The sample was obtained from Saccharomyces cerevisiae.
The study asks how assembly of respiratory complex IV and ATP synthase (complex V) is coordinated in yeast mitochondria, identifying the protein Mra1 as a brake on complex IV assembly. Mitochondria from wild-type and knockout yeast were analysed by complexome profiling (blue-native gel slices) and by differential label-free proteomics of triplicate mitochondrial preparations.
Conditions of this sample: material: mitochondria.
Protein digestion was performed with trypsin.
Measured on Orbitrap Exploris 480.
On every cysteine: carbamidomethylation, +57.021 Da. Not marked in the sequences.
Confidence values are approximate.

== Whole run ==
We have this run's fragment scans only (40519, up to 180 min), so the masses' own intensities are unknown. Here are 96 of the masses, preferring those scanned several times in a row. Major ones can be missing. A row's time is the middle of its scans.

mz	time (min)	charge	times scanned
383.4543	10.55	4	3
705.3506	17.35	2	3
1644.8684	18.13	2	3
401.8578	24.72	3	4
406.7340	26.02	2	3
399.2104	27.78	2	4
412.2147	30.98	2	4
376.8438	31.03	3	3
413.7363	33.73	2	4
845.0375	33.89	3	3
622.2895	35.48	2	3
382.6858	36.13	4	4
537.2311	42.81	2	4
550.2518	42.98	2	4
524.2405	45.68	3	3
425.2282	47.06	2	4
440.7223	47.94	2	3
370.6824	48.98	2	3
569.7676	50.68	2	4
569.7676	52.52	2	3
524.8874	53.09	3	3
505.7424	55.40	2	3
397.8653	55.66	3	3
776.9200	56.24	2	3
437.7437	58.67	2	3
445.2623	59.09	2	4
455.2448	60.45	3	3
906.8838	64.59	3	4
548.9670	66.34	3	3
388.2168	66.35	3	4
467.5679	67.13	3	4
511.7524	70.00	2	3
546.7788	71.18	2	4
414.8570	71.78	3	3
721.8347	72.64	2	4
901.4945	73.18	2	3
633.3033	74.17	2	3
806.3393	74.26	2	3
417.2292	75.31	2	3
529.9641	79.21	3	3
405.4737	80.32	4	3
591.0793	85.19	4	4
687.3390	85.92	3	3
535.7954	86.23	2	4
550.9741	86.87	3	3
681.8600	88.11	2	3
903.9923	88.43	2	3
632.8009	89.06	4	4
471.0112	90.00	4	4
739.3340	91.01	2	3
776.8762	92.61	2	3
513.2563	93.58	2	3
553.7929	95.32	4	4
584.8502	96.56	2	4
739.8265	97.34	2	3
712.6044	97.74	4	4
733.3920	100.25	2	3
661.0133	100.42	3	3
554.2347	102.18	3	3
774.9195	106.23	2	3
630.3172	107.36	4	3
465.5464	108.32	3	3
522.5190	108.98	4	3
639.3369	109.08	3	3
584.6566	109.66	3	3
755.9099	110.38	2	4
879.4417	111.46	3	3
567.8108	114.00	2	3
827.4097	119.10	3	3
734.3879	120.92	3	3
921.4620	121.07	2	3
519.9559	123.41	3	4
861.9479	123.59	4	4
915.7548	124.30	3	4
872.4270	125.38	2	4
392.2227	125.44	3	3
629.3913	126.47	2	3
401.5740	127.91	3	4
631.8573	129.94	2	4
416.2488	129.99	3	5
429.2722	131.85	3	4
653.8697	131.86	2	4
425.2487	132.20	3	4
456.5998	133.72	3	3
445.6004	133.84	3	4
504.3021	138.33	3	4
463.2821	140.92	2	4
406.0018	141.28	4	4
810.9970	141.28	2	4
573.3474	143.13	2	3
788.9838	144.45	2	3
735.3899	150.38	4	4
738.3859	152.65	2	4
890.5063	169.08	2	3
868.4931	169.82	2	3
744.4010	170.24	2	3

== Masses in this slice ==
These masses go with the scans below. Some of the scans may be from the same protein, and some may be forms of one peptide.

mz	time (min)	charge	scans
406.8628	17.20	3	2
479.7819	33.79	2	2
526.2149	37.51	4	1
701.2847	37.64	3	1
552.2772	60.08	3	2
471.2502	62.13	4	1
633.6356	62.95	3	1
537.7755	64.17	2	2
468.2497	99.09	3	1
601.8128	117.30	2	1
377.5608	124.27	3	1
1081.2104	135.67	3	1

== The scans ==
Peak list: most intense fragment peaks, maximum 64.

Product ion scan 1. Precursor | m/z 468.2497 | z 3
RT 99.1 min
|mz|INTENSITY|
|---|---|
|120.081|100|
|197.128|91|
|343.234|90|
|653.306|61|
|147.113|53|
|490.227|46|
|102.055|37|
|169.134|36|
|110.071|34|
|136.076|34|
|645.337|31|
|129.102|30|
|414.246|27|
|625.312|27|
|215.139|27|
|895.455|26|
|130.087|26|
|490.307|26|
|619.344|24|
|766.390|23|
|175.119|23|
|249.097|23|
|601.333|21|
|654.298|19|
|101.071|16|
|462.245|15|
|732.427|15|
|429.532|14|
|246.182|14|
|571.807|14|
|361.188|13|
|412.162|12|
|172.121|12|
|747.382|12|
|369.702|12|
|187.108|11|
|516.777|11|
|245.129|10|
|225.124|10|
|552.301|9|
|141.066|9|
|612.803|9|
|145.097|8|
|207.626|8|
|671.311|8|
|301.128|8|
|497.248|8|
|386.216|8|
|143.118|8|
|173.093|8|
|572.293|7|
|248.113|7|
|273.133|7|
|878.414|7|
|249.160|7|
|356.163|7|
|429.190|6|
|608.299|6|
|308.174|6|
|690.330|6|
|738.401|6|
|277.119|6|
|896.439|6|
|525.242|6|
Proposed sequence: ELQHYIEFPVK [99%]
Protein: Glycerol-3-phosphate dehydrogenase, mitochondrial (GUT2, P32191)
Ion assignments:
| m/z | ion |
|---|---|
| 147.113 | y1 |
| 246.182 | y2 |
| 343.234 | y3 |
| 172.121 | y3(2+) |
| 490.307 | y4 |
| 619.344 | y5 |
| 732.427 | y6 |
| 516.777 | y8(2+) |
| 671.311 | b5 |
| 129.102 | y1-H2O |
| 130.087 | y1-NH3 |
| 601.333 | y5-H2O |
| 571.807 | y9-H2O(2+) |
| 572.293 | y9-NH3(2+) |
| 225.124 | b2-H2O |
| 653.306 | b5-H2O |
| 654.298 | b5-NH3 |
| 766.390 | b6-H2O |
| 102.055 | a1 |
| 215.139 | a2 |
| 462.245 | parent-H2O(3+) |
| 169.134 | int PV-CO |
| 197.128 | int PV |
| 245.129 | int FP |
| 273.133 | int HY-CO |
| 277.119 | int EF |
| 301.128 | int HY |
| 429.190 | int QHY |
| 101.071 | Q immonium |
| 110.071 | H immonium |
| 120.081 | F immonium |
| 136.076 | Y immonium |

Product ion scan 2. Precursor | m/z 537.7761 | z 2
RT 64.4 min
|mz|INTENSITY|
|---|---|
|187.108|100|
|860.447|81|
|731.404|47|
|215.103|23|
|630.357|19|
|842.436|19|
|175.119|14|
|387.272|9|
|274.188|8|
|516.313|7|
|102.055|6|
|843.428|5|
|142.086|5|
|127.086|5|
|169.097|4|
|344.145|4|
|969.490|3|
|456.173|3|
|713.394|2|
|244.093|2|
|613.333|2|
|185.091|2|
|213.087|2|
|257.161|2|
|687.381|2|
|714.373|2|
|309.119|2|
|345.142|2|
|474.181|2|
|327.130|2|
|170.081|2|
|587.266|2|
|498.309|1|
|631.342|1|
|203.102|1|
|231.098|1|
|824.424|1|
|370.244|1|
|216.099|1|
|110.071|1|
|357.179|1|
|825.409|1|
Proposed sequence: DVETNELVR [99%]
Protein: Glycerol-3-phosphate dehydrogenase, mitochondrial (GUT2, P32191)
Ion assignments:
| m/z | ion |
|---|---|
| 175.119 | y1 |
| 274.188 | y2 |
| 387.272 | y3 |
| 516.313 | y4 |
| 630.357 | y5 |
| 731.404 | y6 |
| 860.447 | y7 |
| 215.103 | b2 |
| 344.145 | b3 |
| 257.161 | y2-NH3 |
| 370.244 | y3-NH3 |
| 613.333 | y5-NH3 |
| 713.394 | y6-H2O |
| 714.373 | y6-NH3 |
| 842.436 | y7-H2O |
| 843.428 | y7-NH3 |
| 187.108 | a2 |
| 203.102 | int ET-CO |
| 213.087 | int ET-H2O |
| 216.099 | int TN |
| 231.098 | int ET |
| 244.093 | int NE |
| 327.130 | int ETN-H2O |
| 345.142 | int ETN |
| 357.179 | int NEL |
| 474.181 | int ETNE |
| 102.055 | E immonium |

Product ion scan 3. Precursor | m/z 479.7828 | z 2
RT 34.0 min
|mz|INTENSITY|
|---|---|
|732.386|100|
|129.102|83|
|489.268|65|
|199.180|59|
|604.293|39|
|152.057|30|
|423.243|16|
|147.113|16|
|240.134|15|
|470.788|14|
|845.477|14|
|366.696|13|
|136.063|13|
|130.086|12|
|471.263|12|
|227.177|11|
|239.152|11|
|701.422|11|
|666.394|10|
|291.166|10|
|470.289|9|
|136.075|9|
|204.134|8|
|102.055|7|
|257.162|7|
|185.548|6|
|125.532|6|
Proposed sequence: LIKDPTSGK [99%]
Protein: Glycerol-3-phosphate dehydrogenase, mitochondrial (GUT2, P32191)
Ion assignments:
| m/z | ion |
|---|---|
| 147.113 | y1 |
| 204.134 | y2 |
| 291.166 | y3 |
| 489.268 | y5 |
| 604.293 | y6 |
| 732.386 | y7 |
| 366.696 | y7(2+) |
| 845.477 | y8 |
| 423.243 | y8(2+) |
| 227.177 | b2 |
| 470.289 | b4 |
| 129.102 | y1-H2O |
| 130.086 | y1-NH3 |
| 199.180 | a2 |
| 471.263 | parent-NH3(2+) |

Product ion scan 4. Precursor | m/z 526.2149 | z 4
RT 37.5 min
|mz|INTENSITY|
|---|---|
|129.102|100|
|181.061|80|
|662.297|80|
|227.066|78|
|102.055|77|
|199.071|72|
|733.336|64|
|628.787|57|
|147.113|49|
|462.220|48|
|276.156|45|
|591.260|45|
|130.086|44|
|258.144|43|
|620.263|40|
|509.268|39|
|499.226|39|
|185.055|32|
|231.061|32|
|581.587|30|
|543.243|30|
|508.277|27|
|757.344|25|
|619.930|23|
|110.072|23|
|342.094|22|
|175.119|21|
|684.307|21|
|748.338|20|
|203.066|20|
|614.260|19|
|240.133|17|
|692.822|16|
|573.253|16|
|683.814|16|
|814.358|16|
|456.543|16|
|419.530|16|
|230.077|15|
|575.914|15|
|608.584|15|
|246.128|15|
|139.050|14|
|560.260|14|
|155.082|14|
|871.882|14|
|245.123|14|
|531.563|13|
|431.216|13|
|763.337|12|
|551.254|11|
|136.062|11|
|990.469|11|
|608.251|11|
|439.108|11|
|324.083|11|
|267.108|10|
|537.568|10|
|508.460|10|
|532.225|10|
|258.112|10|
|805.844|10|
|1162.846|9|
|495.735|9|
Proposed sequence: EDDDNEQHEEKAAEGEEK [99%]
Protein: Cytochrome b-c1 complex subunit 6, mitochondrial (QCR6, P00127)
Ion assignments:
| m/z | ion |
|---|---|
| 147.113 | y1 |
| 276.156 | y2 |
| 462.220 | y4 |
| 591.260 | y5 |
| 662.297 | y6 |
| 733.336 | y7 |
| 431.216 | y8(2+) |
| 990.469 | y9 |
| 495.735 | y9(2+) |
| 560.260 | y10(2+) |
| 628.787 | y11(2+) |
| 419.530 | y11(3+) |
| 692.822 | y12(2+) |
| 757.344 | y13(2+) |
| 814.358 | y14(2+) |
| 543.243 | y14(3+) |
| 871.882 | y15(2+) |
| 581.587 | y15(3+) |
| 619.930 | y16(3+) |
| 129.102 | y1-H2O |
| 130.086 | y1-NH3 |
| 258.144 | y2-H2O |
| 573.253 | y5-H2O |
| 551.254 | y10-H2O(2+) |
| 683.814 | y12-H2O(2+) |
| 684.307 | y12-NH3(2+) |
| 748.338 | y13-H2O(2+) |
| 805.844 | y14-NH3(2+) |
| 227.066 | b2-H2O |
| 342.094 | b3-H2O |
| 102.055 | a1 |
| 203.066 | int DD-CO |
| 230.077 | int DN |
| 231.061 | int DD |
| 267.108 | int HE |
| 110.072 | H immonium |
| 620.263 | y16(3+) 13C |

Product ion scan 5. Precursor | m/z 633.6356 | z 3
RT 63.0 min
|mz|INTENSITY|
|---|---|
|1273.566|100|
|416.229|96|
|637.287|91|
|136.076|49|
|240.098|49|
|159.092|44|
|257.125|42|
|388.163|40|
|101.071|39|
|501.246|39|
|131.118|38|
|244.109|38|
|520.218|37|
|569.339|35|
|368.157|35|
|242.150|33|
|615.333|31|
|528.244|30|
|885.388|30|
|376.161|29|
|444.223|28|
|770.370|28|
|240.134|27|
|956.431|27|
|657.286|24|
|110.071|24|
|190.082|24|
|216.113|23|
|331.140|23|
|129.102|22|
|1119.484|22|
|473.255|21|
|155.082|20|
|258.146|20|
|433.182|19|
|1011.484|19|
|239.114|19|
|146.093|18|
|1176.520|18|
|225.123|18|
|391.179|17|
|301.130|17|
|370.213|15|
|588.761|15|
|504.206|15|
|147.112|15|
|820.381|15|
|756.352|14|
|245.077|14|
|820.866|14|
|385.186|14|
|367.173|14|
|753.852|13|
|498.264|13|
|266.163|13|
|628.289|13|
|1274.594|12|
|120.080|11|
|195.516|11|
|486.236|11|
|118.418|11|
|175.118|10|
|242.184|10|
Proposed sequence: IQQQQPGYADLEHKED [99%]
Protein: Cytochrome b-c1 complex subunit 6, mitochondrial (QCR6, P00127)
Ion assignments:
| m/z | ion |
|---|---|
| 391.179 | y3 |
| 528.244 | y4 |
| 657.286 | y5 |
| 770.370 | y6 |
| 885.388 | y7 |
| 956.431 | y8 |
| 1119.484 | y9 |
| 1176.520 | y10 |
| 588.761 | y10(2+) |
| 1273.566 | y11 |
| 637.287 | y11(2+) |
| 242.150 | b2 |
| 370.213 | b3 |
| 498.264 | b4 |
| 245.077 | y2-H2O |
| 628.289 | y11-H2O(2+) |
| 756.352 | y13-H2O(2+) |
| 820.381 | y14-H2O(2+) |
| 820.866 | y14-NH3(2+) |
| 225.123 | b2-NH3 |
| 504.206 | int PGYAD |
| 101.071 | Q immonium |
| 110.071 | H immonium |
| 136.076 | Y immonium |

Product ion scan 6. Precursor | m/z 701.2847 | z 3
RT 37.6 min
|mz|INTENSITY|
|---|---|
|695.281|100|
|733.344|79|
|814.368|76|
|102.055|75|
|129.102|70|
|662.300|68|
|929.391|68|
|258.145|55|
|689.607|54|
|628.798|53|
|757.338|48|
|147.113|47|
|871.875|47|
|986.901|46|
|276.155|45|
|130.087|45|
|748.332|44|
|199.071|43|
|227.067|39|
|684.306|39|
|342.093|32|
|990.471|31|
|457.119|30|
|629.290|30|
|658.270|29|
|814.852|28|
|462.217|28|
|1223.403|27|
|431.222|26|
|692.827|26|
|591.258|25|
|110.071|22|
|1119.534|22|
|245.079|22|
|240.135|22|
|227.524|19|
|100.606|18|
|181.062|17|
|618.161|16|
Same neutral mass as scan 4, at another charge and at about the same time. Recurring here: scan 4's y7, y8(2+), y9, y11(2+), y12(2+), y13(2+), y14(2+) and y15(2+).
Proposed sequence: EDDDNEQHEEKAAEGEEK [99%]
Protein: Cytochrome b-c1 complex subunit 6, mitochondrial (QCR6, P00127)
Ion assignments:
| m/z | ion |
|---|---|
| 147.113 | y1 |
| 276.155 | y2 |
| 462.217 | y4 |
| 591.258 | y5 |
| 662.300 | y6 |
| 733.344 | y7 |
| 431.222 | y8(2+) |
| 990.471 | y9 |
| 1119.534 | y10 |
| 628.798 | y11(2+) |
| 692.827 | y12(2+) |
| 757.338 | y13(2+) |
| 814.368 | y14(2+) |
| 871.875 | y15(2+) |
| 929.391 | y16(2+) |
| 986.901 | y17(2+) |
| 658.270 | y17(3+) |
| 245.079 | b2 |
| 129.102 | y1-H2O |
| 130.087 | y1-NH3 |
| 258.145 | y2-H2O |
| 684.306 | y12-NH3(2+) |
| 748.332 | y13-H2O(2+) |
| 227.067 | b2-H2O |
| 342.093 | b3-H2O |
| 457.119 | b4-H2O |
| 1223.403 | b10-H2O |
| 102.055 | a1 |
| 695.281 | parent-H2O(3+) |
| 110.071 | H immonium |

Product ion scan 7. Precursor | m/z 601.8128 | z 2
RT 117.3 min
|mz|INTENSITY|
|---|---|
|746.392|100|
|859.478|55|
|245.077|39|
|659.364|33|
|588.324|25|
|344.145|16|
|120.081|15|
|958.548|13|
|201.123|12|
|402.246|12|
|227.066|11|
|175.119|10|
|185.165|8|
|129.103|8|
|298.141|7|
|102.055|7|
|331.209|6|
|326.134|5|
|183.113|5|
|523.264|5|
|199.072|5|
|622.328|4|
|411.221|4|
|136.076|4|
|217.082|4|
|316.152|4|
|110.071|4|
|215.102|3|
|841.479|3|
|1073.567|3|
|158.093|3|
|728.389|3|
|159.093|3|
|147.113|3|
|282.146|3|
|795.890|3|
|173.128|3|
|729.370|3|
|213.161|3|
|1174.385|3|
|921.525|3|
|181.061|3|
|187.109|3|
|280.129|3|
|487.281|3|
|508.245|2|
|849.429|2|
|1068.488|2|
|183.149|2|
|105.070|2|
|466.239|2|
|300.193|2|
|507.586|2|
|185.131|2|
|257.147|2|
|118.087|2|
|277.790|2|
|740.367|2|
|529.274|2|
Proposed sequence: EDVLSAWAGVR [99%]
Protein: Glycerol-3-phosphate dehydrogenase, mitochondrial (GUT2, P32191)
Ion assignments:
| m/z | ion |
|---|---|
| 175.119 | y1 |
| 331.209 | y3 |
| 402.246 | y4 |
| 588.324 | y5 |
| 659.364 | y6 |
| 746.392 | y7 |
| 859.478 | y8 |
| 958.548 | y9 |
| 1073.567 | y10 |
| 245.077 | b2 |
| 344.145 | b3 |
| 158.093 | y1-NH3 |
| 728.389 | y7-H2O |
| 729.370 | y7-NH3 |
| 227.066 | b2-H2O |
| 326.134 | b3-H2O |
| 102.055 | a1 |
| 217.082 | a2 |
| 316.152 | a3 |
| 173.128 | int LS-CO |
| 183.113 | int LS-H2O |
| 185.165 | int VL-CO |
| 187.109 | int DV-CO |
| 201.123 | int LS |
| 213.161 | int VL |
| 215.102 | int DV |
| 300.193 | int VLS |
| 159.093 | W immonium |

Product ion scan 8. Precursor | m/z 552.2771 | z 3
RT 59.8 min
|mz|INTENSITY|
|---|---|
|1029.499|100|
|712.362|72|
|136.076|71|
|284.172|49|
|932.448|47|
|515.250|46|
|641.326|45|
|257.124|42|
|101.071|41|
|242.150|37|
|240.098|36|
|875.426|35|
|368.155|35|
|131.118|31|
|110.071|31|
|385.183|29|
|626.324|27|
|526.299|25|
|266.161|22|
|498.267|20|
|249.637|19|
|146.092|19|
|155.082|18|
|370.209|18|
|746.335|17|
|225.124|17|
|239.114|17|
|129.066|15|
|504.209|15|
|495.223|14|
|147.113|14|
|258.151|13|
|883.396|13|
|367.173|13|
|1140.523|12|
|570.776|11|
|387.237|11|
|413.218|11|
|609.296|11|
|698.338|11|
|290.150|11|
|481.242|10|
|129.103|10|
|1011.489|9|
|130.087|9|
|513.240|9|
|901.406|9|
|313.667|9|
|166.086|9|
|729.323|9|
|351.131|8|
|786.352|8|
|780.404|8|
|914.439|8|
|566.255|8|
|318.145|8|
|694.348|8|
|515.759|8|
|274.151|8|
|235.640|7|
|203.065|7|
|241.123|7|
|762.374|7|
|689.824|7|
Against scan 5, this peptide measures about 244.08 Da lighter. Shared peaks include that scan's b2, b3 and b4. Moved by the same mass: that scan's y4 to 284.172 (y2 here), y5 to 413.218 (y3 here), y6 to 526.299 (y4 here), y7 to 641.326 (y5 here), y8 to 712.362 (y6 here).
Proposed sequence: IQQQQPGYADLEHK [99%]
Protein: Cytochrome b-c1 complex subunit 6, mitochondrial (QCR6, P00127)
Ion assignments:
| m/z | ion |
|---|---|
| 147.113 | y1 |
| 284.172 | y2 |
| 413.218 | y3 |
| 526.299 | y4 |
| 641.326 | y5 |
| 712.362 | y6 |
| 875.426 | y7 |
| 932.448 | y8 |
| 1029.499 | y9 |
| 515.250 | y9(2+) |
| 242.150 | b2 |
| 370.209 | b3 |
| 498.267 | b4 |
| 626.324 | b5 |
| 780.404 | b7 |
| 129.103 | y1-H2O |
| 130.087 | y1-NH3 |
| 266.161 | y2-H2O |
| 694.348 | y6-H2O |
| 914.439 | y8-H2O |
| 1011.489 | y9-H2O |
| 1140.523 | y10-NH3 |
| 570.776 | y10-NH3(2+) |
| 698.338 | y12-H2O(2+) |
| 225.124 | b2-NH3 |
| 481.242 | b4-NH3 |
| 609.296 | b5-NH3 |
| 155.082 | int PG |
| 257.124 | int QQ |
| 318.145 | int PGY |
| 385.183 | int QQQ |
| 495.223 | int DLEH |
| 504.209 | int PGYAD |
| 513.240 | int QQQQ |
| 101.071 | Q immonium |
| 110.071 | H immonium |
| 136.076 | Y immonium |

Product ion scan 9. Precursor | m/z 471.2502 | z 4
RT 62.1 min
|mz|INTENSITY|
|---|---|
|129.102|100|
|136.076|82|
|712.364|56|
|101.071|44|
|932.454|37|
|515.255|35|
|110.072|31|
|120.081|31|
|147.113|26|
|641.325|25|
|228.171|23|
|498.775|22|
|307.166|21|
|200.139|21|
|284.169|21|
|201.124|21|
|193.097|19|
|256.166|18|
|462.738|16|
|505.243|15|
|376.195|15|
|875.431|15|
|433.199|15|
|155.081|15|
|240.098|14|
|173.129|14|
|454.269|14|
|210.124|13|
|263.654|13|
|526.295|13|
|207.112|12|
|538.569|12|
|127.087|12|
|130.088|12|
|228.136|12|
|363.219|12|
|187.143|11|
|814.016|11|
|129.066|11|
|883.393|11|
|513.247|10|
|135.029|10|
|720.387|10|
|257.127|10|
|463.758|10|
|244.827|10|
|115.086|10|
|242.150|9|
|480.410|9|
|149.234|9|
Compared with scan 8, the neutral mass is about 227.16 Da heavier. The peaks in common include that scan's y1, y2, y4, y5, y6, y7, y8 and y9(2+).
Proposed sequence: VKIQQQQPGYADLEHK [99%]
Protein: Cytochrome b-c1 complex subunit 6, mitochondrial (QCR6, P00127)
Ion assignments:
| m/z | ion |
|---|---|
| 147.113 | y1 |
| 284.169 | y2 |
| 207.112 | y3(2+) |
| 526.295 | y4 |
| 263.654 | y4(2+) |
| 641.325 | y5 |
| 712.364 | y6 |
| 875.431 | y7 |
| 932.454 | y8 |
| 515.255 | y9(2+) |
| 228.171 | b2 |
| 363.219 | b6(2+) |
| 129.102 | y1-H2O |
| 130.088 | y1-NH3 |
| 127.087 | int PG-CO |
| 155.081 | int PG |
| 242.150 | int IQ |
| 257.127 | int QQ |
| 101.071 | Q immonium |
| 110.072 | H immonium |
| 136.076 | Y immonium |

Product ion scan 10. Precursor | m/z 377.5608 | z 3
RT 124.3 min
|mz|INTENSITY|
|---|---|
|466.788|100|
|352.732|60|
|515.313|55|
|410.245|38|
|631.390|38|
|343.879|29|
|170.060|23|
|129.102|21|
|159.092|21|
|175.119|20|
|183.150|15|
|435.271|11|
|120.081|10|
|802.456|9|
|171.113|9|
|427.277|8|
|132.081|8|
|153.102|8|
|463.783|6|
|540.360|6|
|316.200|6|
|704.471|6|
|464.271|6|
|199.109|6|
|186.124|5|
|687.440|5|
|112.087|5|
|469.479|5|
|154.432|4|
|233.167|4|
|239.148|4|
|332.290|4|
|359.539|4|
Proposed sequence: TPLDFLLRR [99%]
Protein: Glycerol-3-phosphate dehydrogenase, mitochondrial (GUT2, P32191)
Ion assignments:
| m/z | ion |
|---|---|
| 175.119 | y1 |
| 352.732 | y5(2+) |
| 410.245 | y6(2+) |
| 466.788 | y7(2+) |
| 515.313 | y8(2+) |
| 343.879 | y8(3+) |
| 199.109 | b2 |
| 427.277 | y3-NH3 |
| 540.360 | y4-NH3 |
| 802.456 | y6-NH3 |
| 171.113 | a2 |
| 112.087 | R-NH3 immonium |
| 120.081 | F immonium |

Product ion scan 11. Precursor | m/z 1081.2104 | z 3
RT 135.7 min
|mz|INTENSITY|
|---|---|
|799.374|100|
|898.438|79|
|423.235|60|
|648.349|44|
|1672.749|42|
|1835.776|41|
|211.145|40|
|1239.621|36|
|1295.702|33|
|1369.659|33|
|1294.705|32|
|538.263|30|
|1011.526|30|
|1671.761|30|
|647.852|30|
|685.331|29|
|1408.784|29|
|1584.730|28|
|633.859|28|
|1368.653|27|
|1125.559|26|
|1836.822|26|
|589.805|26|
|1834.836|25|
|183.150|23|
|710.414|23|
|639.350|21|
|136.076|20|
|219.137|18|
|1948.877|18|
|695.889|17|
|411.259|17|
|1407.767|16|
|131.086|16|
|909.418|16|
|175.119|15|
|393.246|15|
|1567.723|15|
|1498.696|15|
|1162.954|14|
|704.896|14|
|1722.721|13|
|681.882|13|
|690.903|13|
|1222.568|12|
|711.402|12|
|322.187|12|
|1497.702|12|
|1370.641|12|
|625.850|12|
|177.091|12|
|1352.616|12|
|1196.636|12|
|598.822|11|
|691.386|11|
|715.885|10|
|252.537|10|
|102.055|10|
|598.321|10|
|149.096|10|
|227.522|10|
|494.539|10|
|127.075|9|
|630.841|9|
Proposed sequence: LPLSLADKENNVIYSSEENNLVNFDTFR [99%]
Protein: Glycerol-3-phosphate dehydrogenase, mitochondrial (GUT2, P32191)
Ion assignments:
| m/z | ion |
|---|---|
| 175.119 | y1 |
| 322.187 | y2 |
| 423.235 | y3 |
| 538.263 | y4 |
| 685.331 | y5 |
| 799.374 | y6 |
| 898.438 | y7 |
| 1011.526 | y8 |
| 1125.559 | y9 |
| 1239.621 | y10 |
| 1368.653 | y11 |
| 1497.702 | y12 |
| 1584.730 | y13 |
| 1671.761 | y14 |
| 1834.836 | y15 |
| 211.145 | b2 |
| 411.259 | b4 |
| 710.414 | b7 |
| 598.321 | b11(2+) |
| 1294.705 | b12 |
| 647.852 | b12(2+) |
| 393.246 | b4-H2O |
| 589.805 | b11-NH3(2+) |
| 695.889 | b13-NH3(2+) |
| 183.150 | a2 |
| 102.055 | E immonium |
| 136.076 | Y immonium |
| 598.822 | b11(2+) 13C |
| 648.349 | b12(2+) 13C |
| 1295.702 | b12 13C |
| 1369.659 | y11 13C |
| 1498.696 | y12 13C |

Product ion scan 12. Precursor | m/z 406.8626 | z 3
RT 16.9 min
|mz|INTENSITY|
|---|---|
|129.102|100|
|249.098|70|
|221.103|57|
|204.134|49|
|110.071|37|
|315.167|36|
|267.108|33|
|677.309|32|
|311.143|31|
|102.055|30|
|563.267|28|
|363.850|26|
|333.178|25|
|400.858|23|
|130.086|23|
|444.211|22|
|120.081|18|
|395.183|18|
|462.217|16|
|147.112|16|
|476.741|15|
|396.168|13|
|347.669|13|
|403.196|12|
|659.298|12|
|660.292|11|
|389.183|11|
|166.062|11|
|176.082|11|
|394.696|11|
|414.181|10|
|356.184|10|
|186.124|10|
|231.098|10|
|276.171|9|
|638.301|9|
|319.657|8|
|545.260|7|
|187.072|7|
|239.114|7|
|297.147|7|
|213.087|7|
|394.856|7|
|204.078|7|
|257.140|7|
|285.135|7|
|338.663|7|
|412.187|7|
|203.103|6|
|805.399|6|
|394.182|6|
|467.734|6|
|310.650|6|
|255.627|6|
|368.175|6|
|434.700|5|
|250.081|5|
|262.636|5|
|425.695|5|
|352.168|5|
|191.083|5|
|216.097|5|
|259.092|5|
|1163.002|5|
Proposed sequence: EHFKNTEEGK [99%]
Protein: Cytochrome b-c1 complex subunit 6, mitochondrial (QCR6, P00127)
Ion assignments:
| m/z | ion |
|---|---|
| 147.112 | y1 |
| 204.134 | y2 |
| 333.178 | y3 |
| 462.217 | y4 |
| 563.267 | y5 |
| 677.309 | y6 |
| 805.399 | y7 |
| 476.741 | y8(2+) |
| 545.260 | y9(2+) |
| 363.850 | y9(3+) |
| 267.108 | b2 |
| 414.181 | b3 |
| 129.102 | y1-H2O |
| 130.086 | y1-NH3 |
| 186.124 | y2-H2O |
| 315.167 | y3-H2O |
| 444.211 | y4-H2O |
| 659.298 | y6-H2O |
| 660.292 | y6-NH3 |
| 394.696 | y7-NH3(2+) |
| 467.734 | y8-H2O(2+) |
| 249.098 | b2-H2O |
| 396.168 | b3-H2O |
| 262.636 | b4-H2O(2+) |
| 638.301 | b5-H2O |
| 319.657 | b5-H2O(2+) |
| 434.700 | b7-H2O(2+) |
| 102.055 | a1 |
| 239.114 | a2 |
| 400.858 | parent-H2O(3+) |
| 187.072 | int EG |
| 203.103 | int TE-CO |
| 213.087 | int TE-H2O |
| 216.097 | int NT |
| 231.098 | int TE |
| 257.140 | int HF-CO |
| 259.092 | int EE |
| 276.171 | int FK |
| 285.135 | int HF |
| 110.071 | H immonium |
| 120.081 | F immonium |

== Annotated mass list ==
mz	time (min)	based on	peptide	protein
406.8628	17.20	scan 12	EHFKNTEEGK	QCR6
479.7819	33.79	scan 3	LIKDPTSGK	GUT2
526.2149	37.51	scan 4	EDDDNEQHEEKAAEGEEK	QCR6
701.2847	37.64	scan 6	EDDDNEQHEEKAAEGEEK	QCR6
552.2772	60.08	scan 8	IQQQQPGYADLEHK	QCR6
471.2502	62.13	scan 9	VKIQQQQPGYADLEHK	QCR6
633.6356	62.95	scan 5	IQQQQPGYADLEHKED	QCR6
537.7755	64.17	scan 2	DVETNELVR	GUT2
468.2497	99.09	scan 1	ELQHYIEFPVK	GUT2
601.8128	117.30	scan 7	EDVLSAWAGVR	GUT2
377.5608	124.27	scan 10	TPLDFLLRR	GUT2
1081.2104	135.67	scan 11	LPLSLADKENNVIYSSEENNLVNFDTFR	GUT2

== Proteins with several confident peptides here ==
- Scans 1, 2, 3, 7, 10 and 11: 6 peptides of Glycerol-3-phosphate dehydrogenase, mitochondrial (GUT2, P32191). These scans cover residues 250-258, 266-274, 397-407, 409-419, 546-573 and 592-600 of its 649 residues.
- Scans 4, 5, 6, 8, 9 and 12: 5 peptides of Cytochrome b-c1 complex subunit 6, mitochondrial (QCR6, P00127). These scans cover residues 26-43, 83-92 and 105-122 of its 147 residues.